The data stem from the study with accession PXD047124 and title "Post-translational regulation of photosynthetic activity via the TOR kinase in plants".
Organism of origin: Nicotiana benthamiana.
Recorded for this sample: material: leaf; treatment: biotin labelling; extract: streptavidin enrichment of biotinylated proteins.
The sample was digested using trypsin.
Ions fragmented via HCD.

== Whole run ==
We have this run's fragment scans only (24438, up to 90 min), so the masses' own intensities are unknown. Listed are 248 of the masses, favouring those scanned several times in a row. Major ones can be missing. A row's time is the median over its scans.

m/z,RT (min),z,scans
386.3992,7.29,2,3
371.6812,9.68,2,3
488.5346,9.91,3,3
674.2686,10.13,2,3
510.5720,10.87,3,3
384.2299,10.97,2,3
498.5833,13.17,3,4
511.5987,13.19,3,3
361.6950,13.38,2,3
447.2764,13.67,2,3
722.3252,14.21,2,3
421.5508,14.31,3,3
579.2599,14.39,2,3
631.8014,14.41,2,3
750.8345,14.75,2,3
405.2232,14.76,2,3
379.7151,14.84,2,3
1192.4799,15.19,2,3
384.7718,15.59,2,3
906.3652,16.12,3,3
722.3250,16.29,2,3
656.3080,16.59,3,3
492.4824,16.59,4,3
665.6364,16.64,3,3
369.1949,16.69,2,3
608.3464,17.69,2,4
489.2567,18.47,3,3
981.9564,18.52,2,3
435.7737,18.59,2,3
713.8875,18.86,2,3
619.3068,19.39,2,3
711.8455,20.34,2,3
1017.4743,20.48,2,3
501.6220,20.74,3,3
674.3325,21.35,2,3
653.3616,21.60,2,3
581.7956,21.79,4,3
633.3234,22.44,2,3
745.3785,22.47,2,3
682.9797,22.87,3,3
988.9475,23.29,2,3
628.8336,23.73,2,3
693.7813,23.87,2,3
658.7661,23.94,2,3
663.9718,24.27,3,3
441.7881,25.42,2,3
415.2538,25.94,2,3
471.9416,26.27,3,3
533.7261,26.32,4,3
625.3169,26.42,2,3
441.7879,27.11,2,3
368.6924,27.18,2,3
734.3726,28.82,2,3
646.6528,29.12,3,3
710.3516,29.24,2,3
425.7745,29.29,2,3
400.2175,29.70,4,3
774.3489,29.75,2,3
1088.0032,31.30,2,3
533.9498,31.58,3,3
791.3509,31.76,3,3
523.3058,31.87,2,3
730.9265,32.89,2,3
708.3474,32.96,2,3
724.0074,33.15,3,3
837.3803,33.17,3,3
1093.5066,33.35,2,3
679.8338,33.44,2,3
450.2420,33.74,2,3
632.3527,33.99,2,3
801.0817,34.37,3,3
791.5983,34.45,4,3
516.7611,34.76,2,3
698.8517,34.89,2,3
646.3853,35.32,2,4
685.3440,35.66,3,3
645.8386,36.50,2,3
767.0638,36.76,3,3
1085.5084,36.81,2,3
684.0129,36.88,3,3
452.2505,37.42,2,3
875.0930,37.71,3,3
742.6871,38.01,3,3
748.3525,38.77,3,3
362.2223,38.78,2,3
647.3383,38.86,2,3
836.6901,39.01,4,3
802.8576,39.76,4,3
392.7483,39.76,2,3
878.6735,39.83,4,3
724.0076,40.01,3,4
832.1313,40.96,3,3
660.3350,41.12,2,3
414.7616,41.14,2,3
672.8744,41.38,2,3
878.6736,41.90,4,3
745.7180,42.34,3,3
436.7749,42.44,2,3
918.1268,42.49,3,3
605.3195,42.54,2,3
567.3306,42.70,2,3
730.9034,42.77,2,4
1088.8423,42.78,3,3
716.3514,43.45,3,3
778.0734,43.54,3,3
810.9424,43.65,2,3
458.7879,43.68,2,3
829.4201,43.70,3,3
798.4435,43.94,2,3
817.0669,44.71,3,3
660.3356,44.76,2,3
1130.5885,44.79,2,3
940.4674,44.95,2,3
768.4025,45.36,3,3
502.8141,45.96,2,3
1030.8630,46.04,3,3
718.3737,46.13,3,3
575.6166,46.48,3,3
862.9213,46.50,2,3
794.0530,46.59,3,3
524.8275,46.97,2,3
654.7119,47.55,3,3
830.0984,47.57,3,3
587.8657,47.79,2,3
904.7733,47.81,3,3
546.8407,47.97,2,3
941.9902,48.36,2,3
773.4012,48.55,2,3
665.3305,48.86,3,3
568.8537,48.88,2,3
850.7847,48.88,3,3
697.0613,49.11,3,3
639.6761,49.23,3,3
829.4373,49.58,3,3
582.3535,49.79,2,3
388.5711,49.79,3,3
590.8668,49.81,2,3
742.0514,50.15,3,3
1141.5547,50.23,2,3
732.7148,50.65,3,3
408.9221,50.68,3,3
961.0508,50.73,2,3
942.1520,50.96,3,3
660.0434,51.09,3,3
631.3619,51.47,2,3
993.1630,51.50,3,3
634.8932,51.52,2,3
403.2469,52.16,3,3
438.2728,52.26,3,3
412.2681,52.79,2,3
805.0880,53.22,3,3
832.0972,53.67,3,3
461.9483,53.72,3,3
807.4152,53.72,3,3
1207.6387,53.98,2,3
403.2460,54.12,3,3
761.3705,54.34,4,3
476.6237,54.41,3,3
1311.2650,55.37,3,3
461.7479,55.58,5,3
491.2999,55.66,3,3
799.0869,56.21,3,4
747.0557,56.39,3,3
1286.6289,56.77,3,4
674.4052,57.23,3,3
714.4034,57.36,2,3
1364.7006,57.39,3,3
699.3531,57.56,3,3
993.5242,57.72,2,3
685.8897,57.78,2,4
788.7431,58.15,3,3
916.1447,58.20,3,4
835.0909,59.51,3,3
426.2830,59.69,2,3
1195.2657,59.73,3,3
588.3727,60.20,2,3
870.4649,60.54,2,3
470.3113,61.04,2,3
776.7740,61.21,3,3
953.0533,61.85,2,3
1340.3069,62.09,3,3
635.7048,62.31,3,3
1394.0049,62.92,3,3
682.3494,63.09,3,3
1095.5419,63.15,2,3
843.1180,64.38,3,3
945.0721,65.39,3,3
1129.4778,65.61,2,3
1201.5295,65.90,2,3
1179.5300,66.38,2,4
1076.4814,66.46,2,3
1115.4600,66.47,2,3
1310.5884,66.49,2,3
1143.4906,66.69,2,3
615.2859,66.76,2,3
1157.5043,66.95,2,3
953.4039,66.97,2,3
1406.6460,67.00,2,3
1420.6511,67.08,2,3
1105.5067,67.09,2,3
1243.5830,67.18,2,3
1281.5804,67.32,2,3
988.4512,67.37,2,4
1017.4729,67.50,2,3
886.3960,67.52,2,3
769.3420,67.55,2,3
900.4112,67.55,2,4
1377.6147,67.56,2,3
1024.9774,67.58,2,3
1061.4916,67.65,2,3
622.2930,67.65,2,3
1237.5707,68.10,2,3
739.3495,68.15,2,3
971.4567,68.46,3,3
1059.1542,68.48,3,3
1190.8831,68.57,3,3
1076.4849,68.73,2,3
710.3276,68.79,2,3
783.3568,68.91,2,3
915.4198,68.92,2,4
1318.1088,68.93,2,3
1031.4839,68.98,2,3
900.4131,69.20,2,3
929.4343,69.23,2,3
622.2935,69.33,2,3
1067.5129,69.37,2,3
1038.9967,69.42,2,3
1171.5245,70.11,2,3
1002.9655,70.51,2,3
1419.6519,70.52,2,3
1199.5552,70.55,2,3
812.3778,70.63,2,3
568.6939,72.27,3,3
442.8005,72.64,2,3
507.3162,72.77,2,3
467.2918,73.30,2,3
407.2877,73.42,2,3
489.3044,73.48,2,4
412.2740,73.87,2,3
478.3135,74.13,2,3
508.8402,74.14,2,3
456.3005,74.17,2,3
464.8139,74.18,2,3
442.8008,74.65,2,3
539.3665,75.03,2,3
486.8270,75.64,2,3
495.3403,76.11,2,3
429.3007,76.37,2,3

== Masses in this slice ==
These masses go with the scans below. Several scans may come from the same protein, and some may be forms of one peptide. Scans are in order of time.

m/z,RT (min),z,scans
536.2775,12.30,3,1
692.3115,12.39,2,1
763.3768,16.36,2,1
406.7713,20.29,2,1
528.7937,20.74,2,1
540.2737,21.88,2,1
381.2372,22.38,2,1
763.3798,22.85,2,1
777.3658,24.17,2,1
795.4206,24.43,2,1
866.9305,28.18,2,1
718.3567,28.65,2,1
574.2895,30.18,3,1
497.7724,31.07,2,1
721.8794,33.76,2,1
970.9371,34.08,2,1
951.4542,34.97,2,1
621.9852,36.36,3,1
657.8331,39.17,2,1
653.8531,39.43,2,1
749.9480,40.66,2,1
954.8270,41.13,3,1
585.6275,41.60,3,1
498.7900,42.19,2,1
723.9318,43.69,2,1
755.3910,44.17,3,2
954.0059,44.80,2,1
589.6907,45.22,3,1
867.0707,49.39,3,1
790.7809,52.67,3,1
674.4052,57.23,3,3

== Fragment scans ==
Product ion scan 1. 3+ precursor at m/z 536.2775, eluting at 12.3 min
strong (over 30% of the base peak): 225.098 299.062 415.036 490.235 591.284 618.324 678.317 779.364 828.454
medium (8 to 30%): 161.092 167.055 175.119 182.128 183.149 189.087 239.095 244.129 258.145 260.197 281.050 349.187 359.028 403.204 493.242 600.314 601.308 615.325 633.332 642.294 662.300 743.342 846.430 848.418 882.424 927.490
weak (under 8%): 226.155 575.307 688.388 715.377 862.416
Peak labels: int TS-CO at 161.092, y1 at 175.119, int TS at 189.087, b2 at 226.155, b6-H2O^2 at 349.187, y3 at 403.204, y4 at 490.235, y5 at 591.284, b5-H2O at 600.314, b5 at 618.324, y6 at 678.317, b6 at 715.377, y7 at 779.364, b7 at 828.454
Rank 1: KPYQTPITSTSNNR (confidence 0.99)
From: UBX domain-containing protein 4 isoform X1 (LOC104214750, A0A1U7VKA8, Nicotiana sylvestris)

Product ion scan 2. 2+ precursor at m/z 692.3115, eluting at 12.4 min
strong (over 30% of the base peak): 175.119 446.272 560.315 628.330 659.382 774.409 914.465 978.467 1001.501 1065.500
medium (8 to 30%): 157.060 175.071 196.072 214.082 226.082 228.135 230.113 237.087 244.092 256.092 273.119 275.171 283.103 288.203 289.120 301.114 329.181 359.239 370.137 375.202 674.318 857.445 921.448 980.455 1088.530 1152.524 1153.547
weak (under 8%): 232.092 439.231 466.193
Peak labels: int SS-H2O at 157.060, int SS at 175.071, y1 at 175.119, b3-H2O at 214.082, b3 at 232.092, int NSA at 273.119, y2 at 288.203, b4-H2O at 301.114, y3 at 359.239, y4 at 446.272, y5 at 560.315, y6 at 659.382, y7 at 774.409, y8-CH4SO at 857.445, y9-CH4SO at 914.465, y8 at 921.448, y9 at 978.467, y10-CH4SO at 1001.501, y10 at 1065.500, y11-CH4SO at 1088.530, y11 at 1152.524
Rank 1: GSSSSGM[+15.9949]DVNSALR (confidence 0.99)
From: Zinc finger CCCH domain-containing protein 69-like (LOC104231735, A0A1U7WT28, Nicotiana sylvestris)

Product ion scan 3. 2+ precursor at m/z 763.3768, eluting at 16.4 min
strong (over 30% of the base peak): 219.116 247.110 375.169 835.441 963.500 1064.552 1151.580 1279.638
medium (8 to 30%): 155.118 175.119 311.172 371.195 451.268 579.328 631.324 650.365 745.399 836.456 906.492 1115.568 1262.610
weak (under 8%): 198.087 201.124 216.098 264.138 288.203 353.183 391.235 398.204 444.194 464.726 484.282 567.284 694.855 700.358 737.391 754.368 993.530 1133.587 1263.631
Peak labels: y1 at 175.119, int QS-H2O at 198.087, int QS at 216.098, a2 at 219.116, b2 at 247.110, y2 at 288.203, b3-CH4SO at 311.172, b3 at 375.169, b4-CH4SO at 398.204, b4-H2O at 444.194, y3 at 451.268, y11-H2O^2 at 567.284, y4 at 579.328, y12-H2O^2 at 631.324, y5 at 650.365, prec-H2O^2 at 754.368, y7 at 835.441, y8 at 906.492, y9 at 963.500, y10 at 1064.552, y11-H2O at 1133.587, y11 at 1151.580, y12-NH3 at 1262.610, y12 at 1279.638
Rank 1: M[+15.9949]VQSTGAANAQYLR (confidence 0.99)
From: ABC transporter C family member 2 isoform X1 (LOC107792562, A0AC58SP70, Nicotiana tabacum)

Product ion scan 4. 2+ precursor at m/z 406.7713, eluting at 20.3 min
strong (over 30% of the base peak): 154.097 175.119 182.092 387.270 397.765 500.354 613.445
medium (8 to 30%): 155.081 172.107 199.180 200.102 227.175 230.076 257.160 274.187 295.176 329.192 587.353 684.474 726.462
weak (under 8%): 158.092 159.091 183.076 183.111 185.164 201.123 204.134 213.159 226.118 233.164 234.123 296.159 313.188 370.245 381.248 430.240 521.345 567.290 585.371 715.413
Peak labels: y1-NH3 at 158.092, a2 at 172.107, y1 at 175.119, b2-H2O at 182.092, b2-NH3 at 183.076, int IV-CO at 185.164, int LI-CO at 199.180, b2 at 200.102, int IV at 213.159, int LI at 227.175, y2-NH3 at 257.160, y2 at 274.187, b3-H2O at 295.176, b3-NH3 at 296.159, b3 at 313.188, y3-NH3 at 370.245, y3 at 387.270, prec-H2O^2 at 397.765, y4 at 500.354, b5-H2O at 521.345, y6 at 684.474
Rank 1: QALIIVR (confidence 0.99)
From: UBX domain-containing protein 4 isoform X1 (LOC104214750, A0A1U7VKA8, Nicotiana sylvestris)

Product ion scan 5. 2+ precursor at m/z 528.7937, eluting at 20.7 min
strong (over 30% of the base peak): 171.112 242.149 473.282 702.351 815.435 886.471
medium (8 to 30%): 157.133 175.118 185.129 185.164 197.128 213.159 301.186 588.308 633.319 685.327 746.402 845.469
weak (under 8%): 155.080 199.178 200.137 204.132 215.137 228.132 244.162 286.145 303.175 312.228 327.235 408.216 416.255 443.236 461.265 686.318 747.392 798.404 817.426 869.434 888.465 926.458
Peak labels: int LA-CO at 157.133, b2 at 171.112, y1 at 175.118, int LA at 185.129, int LN-CO at 200.137, int LN at 228.132, b3 at 242.149, y5-NH3^2 at 286.145, y2 at 303.175, y4 at 473.282, y5 at 588.308, y6-NH3 at 685.327, y6 at 702.351, y7-NH3 at 798.404, y7 at 815.435, y8 at 886.471
Rank 1: GLALNDGLQR (confidence 0.75)

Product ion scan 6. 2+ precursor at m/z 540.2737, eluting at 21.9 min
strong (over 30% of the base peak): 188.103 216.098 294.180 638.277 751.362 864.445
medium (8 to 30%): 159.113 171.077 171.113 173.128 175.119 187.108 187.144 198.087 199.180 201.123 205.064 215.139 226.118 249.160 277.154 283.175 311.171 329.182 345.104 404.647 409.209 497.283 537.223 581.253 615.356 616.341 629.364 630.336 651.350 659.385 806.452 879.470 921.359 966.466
Peak labels: int IG at 171.113, int TL-CO at 187.144, a2 at 188.103, b2-H2O at 198.087, int TL at 215.139, b2 at 216.098, y2-NH3 at 277.154, y2 at 294.180, b3-H2O at 311.171, b3 at 329.182, int GGDD at 345.104, y3 at 409.209, y5 at 581.253, y6 at 638.277, y7 at 751.362, y8 at 864.445
Rank 1: NTLIGGDDFK (confidence 0.99)
From: Inositol-3-phosphate synthase (Q9LW96, Nicotiana tabacum)

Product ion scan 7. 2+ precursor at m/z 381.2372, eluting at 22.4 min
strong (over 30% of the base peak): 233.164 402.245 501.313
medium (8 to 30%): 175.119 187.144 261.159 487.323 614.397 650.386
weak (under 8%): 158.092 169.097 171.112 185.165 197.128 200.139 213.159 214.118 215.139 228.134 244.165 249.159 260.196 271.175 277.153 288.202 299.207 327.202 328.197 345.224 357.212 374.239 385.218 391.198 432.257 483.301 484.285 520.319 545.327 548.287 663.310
Peak labels: y1-NH3 at 158.092, int GI at 171.112, y1 at 175.119, int LV-CO at 185.165, int LV at 213.159, int VGG at 214.118, int GGI at 228.134, a2 at 233.164, b2 at 261.159, y2-NH3 at 271.175, y2 at 288.202, int LVGG at 327.202, y3-NH3 at 328.197, y3 at 345.224, y4-NH3 at 385.218, y4 at 402.245, y5-NH3 at 484.285, y5 at 501.313, y6 at 614.397
Rank 1: FLVGGIR (confidence 0.99)
From: NAD(P)H-quinone oxidoreductase subunit 5, chloroplastic (ndhF, Q3C1N9, Nicotiana sylvestris)

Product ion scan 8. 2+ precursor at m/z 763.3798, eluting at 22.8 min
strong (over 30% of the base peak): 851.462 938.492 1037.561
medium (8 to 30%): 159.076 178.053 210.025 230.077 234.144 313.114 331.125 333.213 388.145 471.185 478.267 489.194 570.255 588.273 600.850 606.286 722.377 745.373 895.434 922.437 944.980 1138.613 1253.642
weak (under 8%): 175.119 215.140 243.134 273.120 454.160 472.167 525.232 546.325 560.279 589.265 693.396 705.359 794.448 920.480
Peak labels: b2 at 159.076, int ND at 230.077, y2 at 234.144, b3 at 273.120, int NDT-H2O at 313.114, int NDT at 331.125, y3 at 333.213, b4 at 388.145, b5-H2O at 471.185, b5-NH3 at 472.167, b5 at 489.194, y5 at 546.325, b6-H2O at 570.255, y6 at 693.396, y7 at 794.448, y8 at 851.462, y9-H2O at 920.480, y9 at 938.492, y10 at 1037.561, y11 at 1138.613, y12 at 1253.642
Rank 1: SANDTVSGTFNVVSK (confidence 0.99)
From: Vesicle transport protein (LOC104221956, A0A1U7VYH0, Nicotiana sylvestris)

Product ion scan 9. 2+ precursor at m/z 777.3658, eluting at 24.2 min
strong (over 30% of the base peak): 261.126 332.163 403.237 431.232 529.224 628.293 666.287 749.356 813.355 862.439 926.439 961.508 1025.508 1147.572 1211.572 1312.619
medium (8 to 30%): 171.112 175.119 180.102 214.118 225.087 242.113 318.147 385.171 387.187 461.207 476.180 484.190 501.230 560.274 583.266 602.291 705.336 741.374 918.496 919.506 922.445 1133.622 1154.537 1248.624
Peak labels: y1 at 175.119, a2 at 214.118, b2 at 242.113, int PTGE at 385.171, int TGEV at 387.187, a5 at 501.230, b5 at 529.224, y6-CH4SO at 602.291, b6 at 628.293, y6 at 666.287, y13^2 at 705.336, b7 at 741.374, y7-CH4SO at 749.356, y7 at 813.355, y8-CH4SO at 862.439, y8 at 926.439, y9-CH4SO at 961.508, y9 at 1025.508, y11-CH4SO at 1147.572, y11 at 1211.572, y12-CH4SO at 1248.624, y12 at 1312.619
Rank 1: [+57.0215]-SPTGEVIFGGETM[+15.9949]R (confidence 0.85)
From: Photosystem II CP43 reaction center protein (psbC, Q3C1I3, Nicotiana sylvestris)

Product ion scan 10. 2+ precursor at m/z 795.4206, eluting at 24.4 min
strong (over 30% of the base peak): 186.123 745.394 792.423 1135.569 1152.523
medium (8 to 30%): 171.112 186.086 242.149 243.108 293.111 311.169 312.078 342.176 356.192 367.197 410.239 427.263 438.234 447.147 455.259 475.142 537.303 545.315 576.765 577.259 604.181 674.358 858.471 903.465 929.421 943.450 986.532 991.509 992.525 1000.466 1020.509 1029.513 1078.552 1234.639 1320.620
Peak labels: b2 at 171.112, int AN at 186.086, int GK at 186.123, b3 at 242.149, int GAN at 243.108, int GANV at 342.176, b4 at 356.192, y3 at 367.197, a5 at 427.263, b5-NH3 at 438.234, b5 at 455.259, y5 at 537.303, y8 at 792.423, y10 at 991.509, y11 at 1078.552, y12 at 1135.569, y13 at 1234.639
Rank 1: LGANVGSAQGPTGLGKY (confidence 0.99)
From: Photosystem II CP43 reaction center protein (psbC, Q3C1I3, Nicotiana sylvestris)

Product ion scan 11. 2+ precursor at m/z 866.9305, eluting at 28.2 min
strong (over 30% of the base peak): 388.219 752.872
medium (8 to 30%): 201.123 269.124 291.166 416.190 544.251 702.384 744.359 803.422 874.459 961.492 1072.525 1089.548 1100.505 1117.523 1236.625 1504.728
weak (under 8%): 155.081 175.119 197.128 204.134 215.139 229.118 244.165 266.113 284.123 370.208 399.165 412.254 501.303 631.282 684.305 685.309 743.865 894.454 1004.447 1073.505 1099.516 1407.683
Peak labels: int PG at 155.081, a2 at 201.123, y2 at 204.134, b2 at 229.118, int PGN at 269.124, y3 at 291.166, y4-H2O at 370.208, y4 at 388.219, int PGNF at 416.190, y5 at 501.303, int PGNFQ at 544.251, int PGNFQS at 631.282, y7 at 702.384, y15-H2O^2 at 743.865, y15-NH3^2 at 744.359, y15^2 at 752.872, y8 at 803.422, y9 at 874.459, y10 at 961.492, y11-NH3 at 1072.525, y11 at 1089.548, b11-H2O at 1100.505, y12 at 1236.625, y14 at 1407.683, y15 at 1504.728
Rank 1: DIPGNFQSATSNIPSGK (confidence 0.99)
From: Vesicle transport protein (LOC104221956, A0A1U7VYH0, Nicotiana sylvestris)

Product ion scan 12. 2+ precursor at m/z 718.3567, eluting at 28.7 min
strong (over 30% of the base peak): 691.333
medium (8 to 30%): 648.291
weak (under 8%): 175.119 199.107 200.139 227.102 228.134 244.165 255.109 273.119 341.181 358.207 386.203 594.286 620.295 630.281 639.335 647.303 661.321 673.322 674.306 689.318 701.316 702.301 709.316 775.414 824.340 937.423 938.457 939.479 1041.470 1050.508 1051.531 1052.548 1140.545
Peak labels: y2-H2O at 200.139, b3-H2O at 255.109, b3 at 273.119, a4 at 358.207, b4 at 386.203, y5 at 594.286, y6 at 709.316, y7 at 824.340, y8 at 937.423, b9-H2O at 938.457, y9 at 1050.508
Rank 1: ASNILIDDNFDAK (confidence 0.99)
From: non-specific serine/threonine protein kinase (LOC104215902, A0A1U7VP62, Nicotiana sylvestris)

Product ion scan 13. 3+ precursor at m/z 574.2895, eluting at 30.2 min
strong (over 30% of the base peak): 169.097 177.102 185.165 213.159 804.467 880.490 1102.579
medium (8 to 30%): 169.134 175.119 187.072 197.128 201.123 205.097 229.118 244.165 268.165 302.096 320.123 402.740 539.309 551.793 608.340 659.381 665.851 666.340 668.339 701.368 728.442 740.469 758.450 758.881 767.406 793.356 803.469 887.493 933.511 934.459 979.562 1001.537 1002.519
Peak labels: y1 at 175.119, a2 at 177.102, int DA at 187.072, int DI-CO at 201.123, b2 at 205.097, int DI at 229.118, int DAD at 302.096, b3 at 320.123, y9^2 at 551.793, y10^2 at 608.340, y5 at 659.381, y11^2 at 665.851, y12^2 at 701.368, y6 at 758.450, y13^2 at 758.881, y7 at 887.493, y8 at 1001.537, y9 at 1102.579
Rank 1: GFDADITNEVNEIKR (confidence 0.99)
From: Sugar transporter ERD6-like 6 (LOC104212635, A0A1U7UW47, Nicotiana sylvestris)

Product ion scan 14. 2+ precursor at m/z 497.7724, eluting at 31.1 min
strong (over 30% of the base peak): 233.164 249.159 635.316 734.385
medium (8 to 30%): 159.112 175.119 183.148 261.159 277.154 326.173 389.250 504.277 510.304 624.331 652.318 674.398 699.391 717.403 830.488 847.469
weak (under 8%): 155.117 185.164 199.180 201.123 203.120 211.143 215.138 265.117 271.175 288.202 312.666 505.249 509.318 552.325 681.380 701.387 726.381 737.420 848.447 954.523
Peak labels: y1 at 175.119, int TL at 215.138, a2 at 233.164, b2 at 261.159, y2-NH3 at 271.175, y2 at 288.202, y3 at 389.250, y4 at 504.277, y5 at 635.316, y6 at 734.385, y7 at 847.469
Rank 1: FLVMDTLR (confidence 0.99)
From: UBX domain-containing protein 4 isoform X1 (LOC104214750, A0A1U7VKA8, Nicotiana sylvestris)

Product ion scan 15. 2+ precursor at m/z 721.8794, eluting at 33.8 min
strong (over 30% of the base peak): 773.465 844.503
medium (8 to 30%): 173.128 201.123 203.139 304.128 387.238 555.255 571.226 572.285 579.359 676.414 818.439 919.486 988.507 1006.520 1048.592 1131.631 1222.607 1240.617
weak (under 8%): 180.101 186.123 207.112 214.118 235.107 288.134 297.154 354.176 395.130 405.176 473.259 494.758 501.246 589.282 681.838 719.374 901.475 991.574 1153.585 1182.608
Peak labels: y2 at 203.139, b9-H2O^2 at 494.758, b6 at 719.374, b7 at 818.439, b8-H2O at 901.475, b8 at 919.486, b9-H2O at 988.507, b9 at 1006.520, b10 at 1153.585, b11-H2O at 1222.607, b11 at 1240.617
Rank 1: KFVENTVTSFSLA (confidence 0.99)
From: a variant or close relative of Oxygen-evolving enhancer protein 2-2, chloroplastic (PSBP2, P18212, Nicotiana tabacum)

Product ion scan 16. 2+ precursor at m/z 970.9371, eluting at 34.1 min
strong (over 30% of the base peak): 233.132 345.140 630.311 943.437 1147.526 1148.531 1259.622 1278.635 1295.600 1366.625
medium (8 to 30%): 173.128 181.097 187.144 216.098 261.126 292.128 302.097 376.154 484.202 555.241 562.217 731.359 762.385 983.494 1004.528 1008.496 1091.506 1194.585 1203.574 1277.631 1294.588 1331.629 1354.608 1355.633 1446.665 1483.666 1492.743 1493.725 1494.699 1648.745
Peak labels: b2 at 216.098, b3 at 345.140, y8 at 1008.496, y10 at 1194.585, y11 at 1354.608, y12 at 1483.666
Rank 1: SQEIEC[+57.0215]SVC[+57.0215]LEC[+57.0215]VLSK (confidence 0.90)
From: Zinc finger CCCH domain-containing protein 69-like (LOC104231735, A0A1U7WT28, Nicotiana sylvestris)

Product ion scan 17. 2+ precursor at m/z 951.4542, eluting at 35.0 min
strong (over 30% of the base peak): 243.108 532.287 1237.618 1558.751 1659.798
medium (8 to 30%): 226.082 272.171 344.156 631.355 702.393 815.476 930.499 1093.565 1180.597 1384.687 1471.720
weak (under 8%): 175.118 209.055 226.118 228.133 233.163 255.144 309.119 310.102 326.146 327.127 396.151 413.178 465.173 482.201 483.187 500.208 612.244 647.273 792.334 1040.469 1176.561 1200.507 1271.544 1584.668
Peak labels: y1 at 175.118, b2-NH3 at 226.082, b2 at 243.108, y2-NH3 at 255.144, y2 at 272.171, b3-H2O at 326.146, b3-NH3 at 327.127, b3 at 344.156, b4-H2O at 413.178, b5-H2O at 500.208, y4 at 532.287, y5 at 631.355, b6-H2O at 647.273, y6 at 702.393, y7 at 815.476, y8 at 930.499, y9 at 1093.565, y10 at 1180.597, b11 at 1200.507, y11 at 1237.618, b12 at 1271.544, y12 at 1384.687, y13 at 1471.720, y14 at 1558.751, y15 at 1659.798
Rank 1: NQTSSFGSYDLAVPYPR (confidence 0.99)
From: UBX domain-containing protein 4 isoform X1 (LOC104214750, A0A1U7VKA8, Nicotiana sylvestris)

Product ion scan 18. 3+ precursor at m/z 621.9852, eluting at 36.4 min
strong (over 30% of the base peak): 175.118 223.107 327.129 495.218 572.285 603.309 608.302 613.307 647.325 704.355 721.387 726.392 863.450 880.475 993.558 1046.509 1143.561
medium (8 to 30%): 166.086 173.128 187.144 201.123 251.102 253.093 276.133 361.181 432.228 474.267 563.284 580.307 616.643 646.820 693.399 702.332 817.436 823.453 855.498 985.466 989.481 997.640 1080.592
Peak labels: y1 at 175.118, b2 at 253.093, int PGGD at 327.129, y3 at 361.181, y4 at 474.267, b4 at 495.218, y11-H2O^2 at 563.284, y11^2 at 572.285, a5 at 580.307, y5 at 603.309, b5 at 608.302, y6 at 704.355, b6 at 721.387, y7 at 817.436, y9 at 989.481, y10 at 1046.509, y11 at 1143.561
Rank 1: HDLELLPGGDLTEIGER (confidence 0.99)
From: ABC transporter C family member 2 isoform X1 (LOC107792562, A0AC58SP70, Nicotiana tabacum)

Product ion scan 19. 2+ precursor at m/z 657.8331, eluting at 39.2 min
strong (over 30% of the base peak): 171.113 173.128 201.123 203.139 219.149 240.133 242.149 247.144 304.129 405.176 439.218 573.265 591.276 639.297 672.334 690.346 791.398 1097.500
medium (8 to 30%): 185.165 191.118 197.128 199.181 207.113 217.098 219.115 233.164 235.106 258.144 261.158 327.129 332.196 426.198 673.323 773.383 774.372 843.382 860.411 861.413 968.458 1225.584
Relative to scan 15, this peptide measures about 128.09 Da lighter. The peaks in common include scan 15's y2. Moved by the same mass: scan 15's b6 to 591.276 (b5 here), b7 to 690.346 (b6 here), b8 to 791.398 (b7 here).
Peak labels: y2 at 203.139, a2 at 219.149, b2 at 247.144, b5-H2O at 573.265, b5 at 591.276, b6-H2O at 672.334, b6-NH3 at 673.323, b6 at 690.346, b7-H2O at 773.383, b7-NH3 at 774.372, b7 at 791.398, b8-H2O at 860.411, b8-H2O 13C at 861.413
Rank 1: FVENTVTSFSLA (confidence 0.90)
From: a variant or close relative of Oxygen-evolving enhancer protein 2-2, chloroplastic (PSBP2, P18212, Nicotiana tabacum)
Likely co-fragmented peptide: GLAFLLEKEDTIAEYEK (3+), giving b2 at 171.113, b3 at 242.149, y3 at 439.218, y5 at 639.297, y8 at 968.458, y9 at 1097.500

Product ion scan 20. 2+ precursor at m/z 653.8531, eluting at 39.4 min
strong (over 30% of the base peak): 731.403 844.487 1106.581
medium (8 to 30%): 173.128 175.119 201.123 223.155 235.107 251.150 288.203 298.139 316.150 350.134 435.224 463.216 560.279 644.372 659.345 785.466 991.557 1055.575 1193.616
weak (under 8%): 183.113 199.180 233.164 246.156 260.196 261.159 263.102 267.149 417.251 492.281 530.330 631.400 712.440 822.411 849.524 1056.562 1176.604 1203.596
Peak labels: a2 at 173.128, y1 at 175.119, b2-H2O at 183.113, b2 at 201.123, int FL-CO at 233.164, int DF-CO at 235.107, int FL at 261.159, int DF at 263.102, y2 at 288.203, b3-H2O at 298.139, b3 at 316.150, int SDF at 350.134, a4 at 435.224, b4 at 463.216, y4 at 530.330, y5 at 644.372, y6 at 731.403, y7 at 844.487, y8 at 991.557, y9 at 1106.581, y10 at 1193.616
Rank 1: LSDFLSNLEIR (confidence 0.99)
From: Zinc finger CCCH domain-containing protein 69-like (LOC104231735, A0A1U7WT28, Nicotiana sylvestris)

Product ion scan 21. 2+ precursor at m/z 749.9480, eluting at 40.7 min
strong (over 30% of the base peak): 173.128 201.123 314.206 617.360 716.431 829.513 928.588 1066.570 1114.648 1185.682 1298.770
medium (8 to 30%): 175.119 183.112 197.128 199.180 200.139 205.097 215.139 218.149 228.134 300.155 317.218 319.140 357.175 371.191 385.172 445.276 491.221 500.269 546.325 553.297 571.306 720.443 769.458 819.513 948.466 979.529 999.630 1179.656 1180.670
Peak labels: a2 at 173.128, b2-H2O at 183.112, y2-H2O at 200.139, b2 at 201.123, y2 at 218.149, int GAV at 228.134, int LAD at 300.155, b3 at 314.206, y3 at 317.218, int ADAV at 357.175, int LADA at 371.191, y5 at 445.276, b5 at 500.269, y6 at 546.325, b6-H2O at 553.297, b6 at 571.306, y7 at 617.360, y8 at 716.431, y9 at 829.513, y10 at 928.588, y11 at 999.630, y12 at 1114.648, y13 at 1185.682, y14 at 1298.770
Rank 1: TVLADAVIVATGAVAK (confidence 0.99)
From: Thioredoxin reductase (LOC104218868, A0A1U7W0E9, Nicotiana sylvestris)

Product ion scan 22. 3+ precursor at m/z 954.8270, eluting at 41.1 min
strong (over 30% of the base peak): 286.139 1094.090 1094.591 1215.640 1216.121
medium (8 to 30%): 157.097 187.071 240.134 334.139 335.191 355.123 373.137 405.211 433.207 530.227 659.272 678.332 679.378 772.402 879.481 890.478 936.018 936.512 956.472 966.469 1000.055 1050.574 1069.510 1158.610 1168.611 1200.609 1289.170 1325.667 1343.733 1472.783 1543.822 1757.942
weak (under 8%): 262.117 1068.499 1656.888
Peak labels: b2 at 157.097, int GE at 187.071, int FN at 262.117, b3 at 286.139, int GEF at 334.139, y3 at 335.191, a4 at 405.211, b4 at 433.207, b5-NH3 at 530.227, b6-NH3 at 659.272, y6 at 678.332, y14^2 at 772.402, y16^2 at 879.481, y8 at 890.478, y17^2 at 936.018, y17^2 13C at 936.512, y19^2 at 1000.055, y20^2 at 1050.574, y21^2 at 1094.090, y21^2 13C at 1094.591, y22^2 at 1158.610, y11 at 1215.640, y24^2 at 1289.170, y12 at 1343.733, y13 at 1472.783, y14 at 1543.822, y15 at 1656.888, y16 at 1757.942
Rank 1: VGEFNESTGAITIAEKPLDLVEVDSTK (confidence 0.99)
From: a variant or close relative of UBX domain-containing protein 4 isoform X1 (LOC104214750, A0A1U7VKA8, Nicotiana sylvestris)

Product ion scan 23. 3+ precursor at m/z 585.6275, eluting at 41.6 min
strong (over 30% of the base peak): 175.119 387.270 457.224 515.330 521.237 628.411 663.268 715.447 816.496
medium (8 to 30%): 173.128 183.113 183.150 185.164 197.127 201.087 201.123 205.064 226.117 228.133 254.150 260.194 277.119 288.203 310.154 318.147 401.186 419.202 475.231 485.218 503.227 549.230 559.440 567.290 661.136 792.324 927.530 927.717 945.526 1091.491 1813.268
Peak labels: int SL-CO at 173.128, y1 at 175.119, int SL-H2O at 183.113, int SL at 201.123, b2 at 205.064, int QV at 228.133, b3-CH4SO at 254.150, int FE at 277.119, y2 at 288.203, b3 at 318.147, y3 at 387.270, b4-H2O at 401.186, b4 at 419.202, y4 at 515.330, y5 at 628.411, b6 at 663.268, y6 at 715.447, b7-H2O at 792.324, y7 at 816.496, y8-H2O at 927.530, y8 at 945.526
Rank 1: M[+15.9949]GLTEDFETSLQVLR (confidence 0.99)
From: Sugar transporter ERD6-like 6 (LOC104212635, A0A1U7UW47, Nicotiana sylvestris)

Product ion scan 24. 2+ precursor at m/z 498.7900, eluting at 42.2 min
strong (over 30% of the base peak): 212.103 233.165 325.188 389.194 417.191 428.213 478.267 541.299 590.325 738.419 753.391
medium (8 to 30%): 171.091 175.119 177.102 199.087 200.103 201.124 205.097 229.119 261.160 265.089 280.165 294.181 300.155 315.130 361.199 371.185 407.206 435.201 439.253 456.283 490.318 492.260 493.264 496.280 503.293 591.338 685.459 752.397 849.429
Peak labels: a2 at 201.124, b2 at 229.119, b3 at 300.155, b4 at 428.213, y4-NH3 at 439.253, y4 at 456.283, b5 at 541.299, b7 at 752.397
Rank 1: LDAQLPNIL (confidence 0.85)
From: Uncharacterized protein LOC104226377 isoform X1 (LOC104226377, A0A1U7WQY5, Nicotiana sylvestris)

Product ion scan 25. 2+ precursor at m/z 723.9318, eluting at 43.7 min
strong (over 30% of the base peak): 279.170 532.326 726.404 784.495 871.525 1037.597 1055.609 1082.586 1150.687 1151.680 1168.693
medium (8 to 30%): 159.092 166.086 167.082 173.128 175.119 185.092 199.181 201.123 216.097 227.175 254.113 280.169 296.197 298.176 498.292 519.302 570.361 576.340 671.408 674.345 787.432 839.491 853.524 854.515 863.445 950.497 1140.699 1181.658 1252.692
Peak labels: y1 at 166.086, int SP-H2O at 167.082, int LS-CO at 173.128, int SP at 185.092, int II-CO at 199.181, int LS at 201.123, int TN at 216.097, int II at 227.175, y2 at 279.170, int LSP at 298.176, b10-H2O^2 at 519.302, b5 at 570.361, y5 at 576.340, b6 at 671.408, b7 at 784.495, b8 at 871.525, b10-H2O at 1037.597, b10 at 1055.609, a11 at 1140.699, b11-H2O at 1150.687, b11 at 1168.693
Rank 1: KITNLTLSPSIIF (confidence 0.99)
From: Photosystem II CP43 reaction center protein (psbC, Q3C1I3, Nicotiana sylvestris)

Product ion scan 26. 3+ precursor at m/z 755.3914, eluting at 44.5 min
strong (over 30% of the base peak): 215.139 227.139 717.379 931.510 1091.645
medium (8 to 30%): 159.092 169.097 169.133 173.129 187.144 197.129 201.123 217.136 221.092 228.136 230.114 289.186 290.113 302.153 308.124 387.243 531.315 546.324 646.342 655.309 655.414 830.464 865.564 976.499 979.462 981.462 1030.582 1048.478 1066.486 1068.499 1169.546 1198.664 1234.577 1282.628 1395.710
Peak labels: y2-NH3 at 201.123, a2 at 217.136, y3 at 289.186, b3 at 302.153, y5 at 531.315, y6 at 646.342, y7 at 717.379, y8 at 830.464, y9 at 931.510, b9 at 979.462, y10 at 1030.582, b10-H2O at 1048.478, b10 at 1066.486, y12 at 1198.664, b12 at 1234.577
Rank 1: IMGITGYQDSPAVTLADLEAAK (confidence 0.90)
From: 50S ribosomal protein L21, chloroplastic (LOC104234248, A0A1U7X1R7, Nicotiana sylvestris)

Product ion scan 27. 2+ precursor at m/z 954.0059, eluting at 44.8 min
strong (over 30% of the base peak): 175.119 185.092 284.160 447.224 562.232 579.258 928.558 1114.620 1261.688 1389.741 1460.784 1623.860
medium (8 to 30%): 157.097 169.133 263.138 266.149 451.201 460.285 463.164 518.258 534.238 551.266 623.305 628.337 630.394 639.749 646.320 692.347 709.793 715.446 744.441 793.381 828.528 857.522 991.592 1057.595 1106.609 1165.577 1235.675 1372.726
Peak labels: a2 at 157.097, y1 at 175.119, b2 at 185.092, int VY at 263.138, b3-H2O at 266.149, b3 at 284.160, b4 at 447.224, y4 at 460.285, b5 at 518.258, y6 at 630.394, b6 at 646.320, y7 at 744.441, b7 at 793.381, y8 at 857.522, y9 at 928.558, y10 at 1057.595, y11 at 1114.620, y12 at 1261.688, y13-NH3 at 1372.726, y13 at 1389.741, y14 at 1460.784, y15 at 1623.860
Rank 1: SPVYAQFGEALNGLATIR (confidence 0.99)
From: ABC transporter C family member 2 isoform X1 (LOC107792562, A0AC58SP70, Nicotiana tabacum)

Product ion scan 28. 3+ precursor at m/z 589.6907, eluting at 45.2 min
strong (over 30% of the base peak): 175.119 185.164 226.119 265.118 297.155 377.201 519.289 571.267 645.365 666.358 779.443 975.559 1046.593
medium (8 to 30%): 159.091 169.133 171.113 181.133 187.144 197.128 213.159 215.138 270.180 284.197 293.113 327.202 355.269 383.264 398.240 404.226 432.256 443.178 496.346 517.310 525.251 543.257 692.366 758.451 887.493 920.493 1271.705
Peak labels: int PV-CO at 169.133, int LG at 171.113, y1 at 175.119, a2 at 185.164, int PV at 197.128, b2 at 213.159, int PQ at 226.119, b3 at 270.180, int LGI at 284.197, int PQA at 297.155, a4 at 355.269, b4 at 383.264, y4 at 432.256, b5 at 496.346, y5 at 519.289, y6 at 666.358, y7 at 779.443, y9 at 975.559, y10 at 1046.593, y12 at 1271.705
Rank 1: VLGIIPQAPVLFSGTVR (confidence 0.99)
From: ABC transporter C family member 2 isoform X1 (LOC107792562, A0AC58SP70, Nicotiana tabacum)

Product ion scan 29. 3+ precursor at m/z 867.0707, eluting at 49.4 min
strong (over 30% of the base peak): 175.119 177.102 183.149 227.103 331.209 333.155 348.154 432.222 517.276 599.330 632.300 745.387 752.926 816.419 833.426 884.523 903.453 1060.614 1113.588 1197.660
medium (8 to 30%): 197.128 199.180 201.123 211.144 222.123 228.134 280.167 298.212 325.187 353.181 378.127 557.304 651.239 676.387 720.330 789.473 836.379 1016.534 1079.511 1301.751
Peak labels: y1 at 175.119, y3 at 331.209, int FDD at 378.127, y5 at 517.276, y11^2 at 557.304, y6 at 632.300, y7 at 745.387, y8 at 816.419, b8 at 836.379, y9 at 903.453, y10 at 1016.534, y11 at 1113.588
Rank 1: AVYSNSDVC[+57.0215]IFDDPLSALDADVGR (confidence 0.90)
From: ABC transporter C family member 2 isoform X1 (LOC107792562, A0AC58SP70, Nicotiana tabacum)

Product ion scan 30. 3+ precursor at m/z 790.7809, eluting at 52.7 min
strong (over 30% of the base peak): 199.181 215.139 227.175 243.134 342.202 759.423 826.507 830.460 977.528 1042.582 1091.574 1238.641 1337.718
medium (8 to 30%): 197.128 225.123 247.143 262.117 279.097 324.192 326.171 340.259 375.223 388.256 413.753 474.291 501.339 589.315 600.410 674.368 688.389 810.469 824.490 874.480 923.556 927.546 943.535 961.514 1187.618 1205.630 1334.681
Peak labels: a2 at 199.181, b2 at 227.175, int PEV at 326.171, b3 at 340.259, y3 at 388.256, y7^2 at 413.753, y4 at 501.339, y5 at 600.410, b8 at 824.490, y7 at 826.507, b9 at 923.556, y8 at 927.546, y9 at 1042.582, y10-H2O at 1187.618, y10 at 1205.630, y11 at 1334.681
Rank 1: ILLLDAGQVLEYDTPEVLLQK (confidence 0.99)
From: ABC transporter C family member 2 isoform X1 (LOC107792562, A0AC58SP70, Nicotiana tabacum)
Likely co-fragmented peptide: EIVFNFAAVDVLDK (2+), giving b2 at 243.134, b3 at 342.202, y3 at 375.223, y4 at 474.291, y5 at 589.315, y6 at 688.389, y7 at 759.423, y8 at 830.460, y9 at 977.528, y10 at 1091.574, y11 at 1238.641

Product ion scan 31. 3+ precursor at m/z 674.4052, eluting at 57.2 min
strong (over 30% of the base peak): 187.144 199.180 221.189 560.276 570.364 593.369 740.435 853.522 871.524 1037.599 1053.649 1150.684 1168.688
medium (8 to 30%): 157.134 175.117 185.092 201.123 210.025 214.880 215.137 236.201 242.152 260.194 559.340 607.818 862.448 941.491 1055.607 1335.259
Compared with scan 25, the neutral mass is about 574.34 Da heavier. Shared peaks include scan 25's b5, b8, b10 and b11. Shifted by that mass: scan 25's y1 to 740.435 (y6 here), y2 to 853.522 (y7 here), y5 to 1150.684 (y10 here).
Peak labels: int SP at 185.092, y3^2 at 187.144, int LS at 201.123, int IT at 215.137, y2 at 260.194, b5 at 570.364, y5 at 593.369, y6 at 740.435, y7 at 853.522, b8 at 871.524, b10-H2O at 1037.599, y9 at 1053.649, b10 at 1055.607, y10 at 1150.684, b11 at 1168.688
Rank 1: KITNLTLSPSIIFGYLLK (confidence 0.99)
From: Photosystem II CP43 reaction center protein (psbC, Q3C1I3, Nicotiana sylvestris)

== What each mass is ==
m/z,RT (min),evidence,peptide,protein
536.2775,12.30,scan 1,KPYQTPITSTSNNR,UBX domain-containing protein 4 isoform X1 (A0A1U7VKA8)
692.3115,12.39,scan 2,GSSSSGM[+15.9949]DVNSALR,Zinc finger CCCH domain-containing protein 69-like (A0A1U7WT28)
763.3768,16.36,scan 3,M[+15.9949]VQSTGAANAQYLR,ABC transporter C family member 2 isoform X1 (A0AC58SP70)
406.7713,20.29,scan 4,QALIIVR,UBX domain-containing protein 4 isoform X1 (A0A1U7VKA8)
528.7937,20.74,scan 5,GLALNDGLQR (uncertain),-
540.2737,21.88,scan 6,NTLIGGDDFK,Inositol-3-phosphate synthase (Q9LW96)
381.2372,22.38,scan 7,FLVGGIR,ndhF
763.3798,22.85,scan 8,SANDTVSGTFNVVSK,Vesicle transport protein (A0A1U7VYH0)
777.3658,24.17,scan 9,[+57.0215]-SPTGEVIFGGETM[+15.9949]R,psbC
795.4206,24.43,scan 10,LGANVGSAQGPTGLGKY,psbC
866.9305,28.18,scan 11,DIPGNFQSATSNIPSGK,Vesicle transport protein (A0A1U7VYH0)
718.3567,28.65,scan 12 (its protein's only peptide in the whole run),ASNILIDDNFDAK,non-specific serine/threonine protein kinase (A0A1U7VP62) (rests on one peptide)
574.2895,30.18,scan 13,GFDADITNEVNEIKR,Sugar transporter ERD6-like 6 (A0A1U7UW47)
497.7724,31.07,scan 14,FLVMDTLR,UBX domain-containing protein 4 isoform X1 (A0A1U7VKA8)
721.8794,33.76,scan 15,KFVENTVTSFSLA,a variant or close relative of PSBP2
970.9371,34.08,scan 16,SQEIEC[+57.0215]SVC[+57.0215]LEC[+57.0215]VLSK,Zinc finger CCCH domain-containing protein 69-like (A0A1U7WT28)
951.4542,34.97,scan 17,NQTSSFGSYDLAVPYPR,UBX domain-containing protein 4 isoform X1 (A0A1U7VKA8)
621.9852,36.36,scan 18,HDLELLPGGDLTEIGER,ABC transporter C family member 2 isoform X1 (A0AC58SP70)
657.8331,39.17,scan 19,FVENTVTSFSLA,a variant or close relative of PSBP2
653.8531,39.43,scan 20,LSDFLSNLEIR,Zinc finger CCCH domain-containing protein 69-like (A0A1U7WT28)
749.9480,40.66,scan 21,TVLADAVIVATGAVAK,Thioredoxin reductase (A0A1U7W0E9)
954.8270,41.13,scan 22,VGEFNESTGAITIAEKPLDLVEVDSTK,a variant or close relative of UBX domain-containing protein 4 isoform X1 (A0A1U7VKA8)
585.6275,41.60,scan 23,M[+15.9949]GLTEDFETSLQVLR,Sugar transporter ERD6-like 6 (A0A1U7UW47)
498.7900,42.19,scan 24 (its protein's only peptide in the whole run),LDAQLPNIL,Uncharacterized protein LOC104226377 isoform X1 (A0A1U7WQY5) (rests on one peptide)
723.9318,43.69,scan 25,KITNLTLSPSIIF,psbC
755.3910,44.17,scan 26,IMGITGYQDSPAVTLADLEAAK,"50S ribosomal protein L21, chloroplastic (A0A1U7X1R7)"
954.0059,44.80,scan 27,SPVYAQFGEALNGLATIR,ABC transporter C family member 2 isoform X1 (A0AC58SP70)
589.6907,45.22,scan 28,VLGIIPQAPVLFSGTVR,ABC transporter C family member 2 isoform X1 (A0AC58SP70)
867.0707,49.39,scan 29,AVYSNSDVC[+57.0215]IFDDPLSALDADVGR,ABC transporter C family member 2 isoform X1 (A0AC58SP70)
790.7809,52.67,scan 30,ILLLDAGQVLEYDTPEVLLQK,ABC transporter C family member 2 isoform X1 (A0AC58SP70)
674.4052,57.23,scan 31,KITNLTLSPSIIFGYLLK,psbC

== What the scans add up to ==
- Scans 1, 4, 14, 17 and 22: 5 peptides of UBX domain-containing protein 4 isoform X1 (LOC104214750, A0A1U7VKA8, Nicotiana sylvestris) or of its close relatives.
- Scans 2, 16 and 20: 3 peptides of Zinc finger CCCH domain-containing protein 69-like (LOC104231735, A0A1U7WT28, Nicotiana sylvestris). These scans cover residues 196-211, 239-252 and 343-353 of its 353 residues.
- Scans 3, 18, 27, 28, 29 and 30: 6 peptides of ABC transporter C family member 2 isoform X1 (LOC107792562, A0AC58SP70, Nicotiana tabacum). These scans cover residues 721-737, 754-777, 1087-1104, 1312-1328, 1440-1460 and 1468-1481 of its 1619 residues.
- Scans 8 and 11: 2 peptides of Vesicle transport protein (LOC104221956, A0A1U7VYH0, Nicotiana sylvestris). These scans cover residues 62-76 and 80-96 of its 233 residues.
- Scans 9, 10, 25 and 31: 4 peptides of Photosystem II CP43 reaction center protein (psbC, Q3C1I3, Nicotiana sylvestris). These scans cover residues 186-203, 312-328 and 332-345 of its 461 residues.
- Scans 13 and 23: 2 peptides of Sugar transporter ERD6-like 6 (LOC104212635, A0A1U7UW47, Nicotiana sylvestris). These scans cover residues 232-261 of its 489 residues.
- Scans 15 and 19: 2 peptides of Oxygen-evolving enhancer protein 2-2, chloroplastic (PSBP2, P18212, Nicotiana tabacum) or of its close relatives.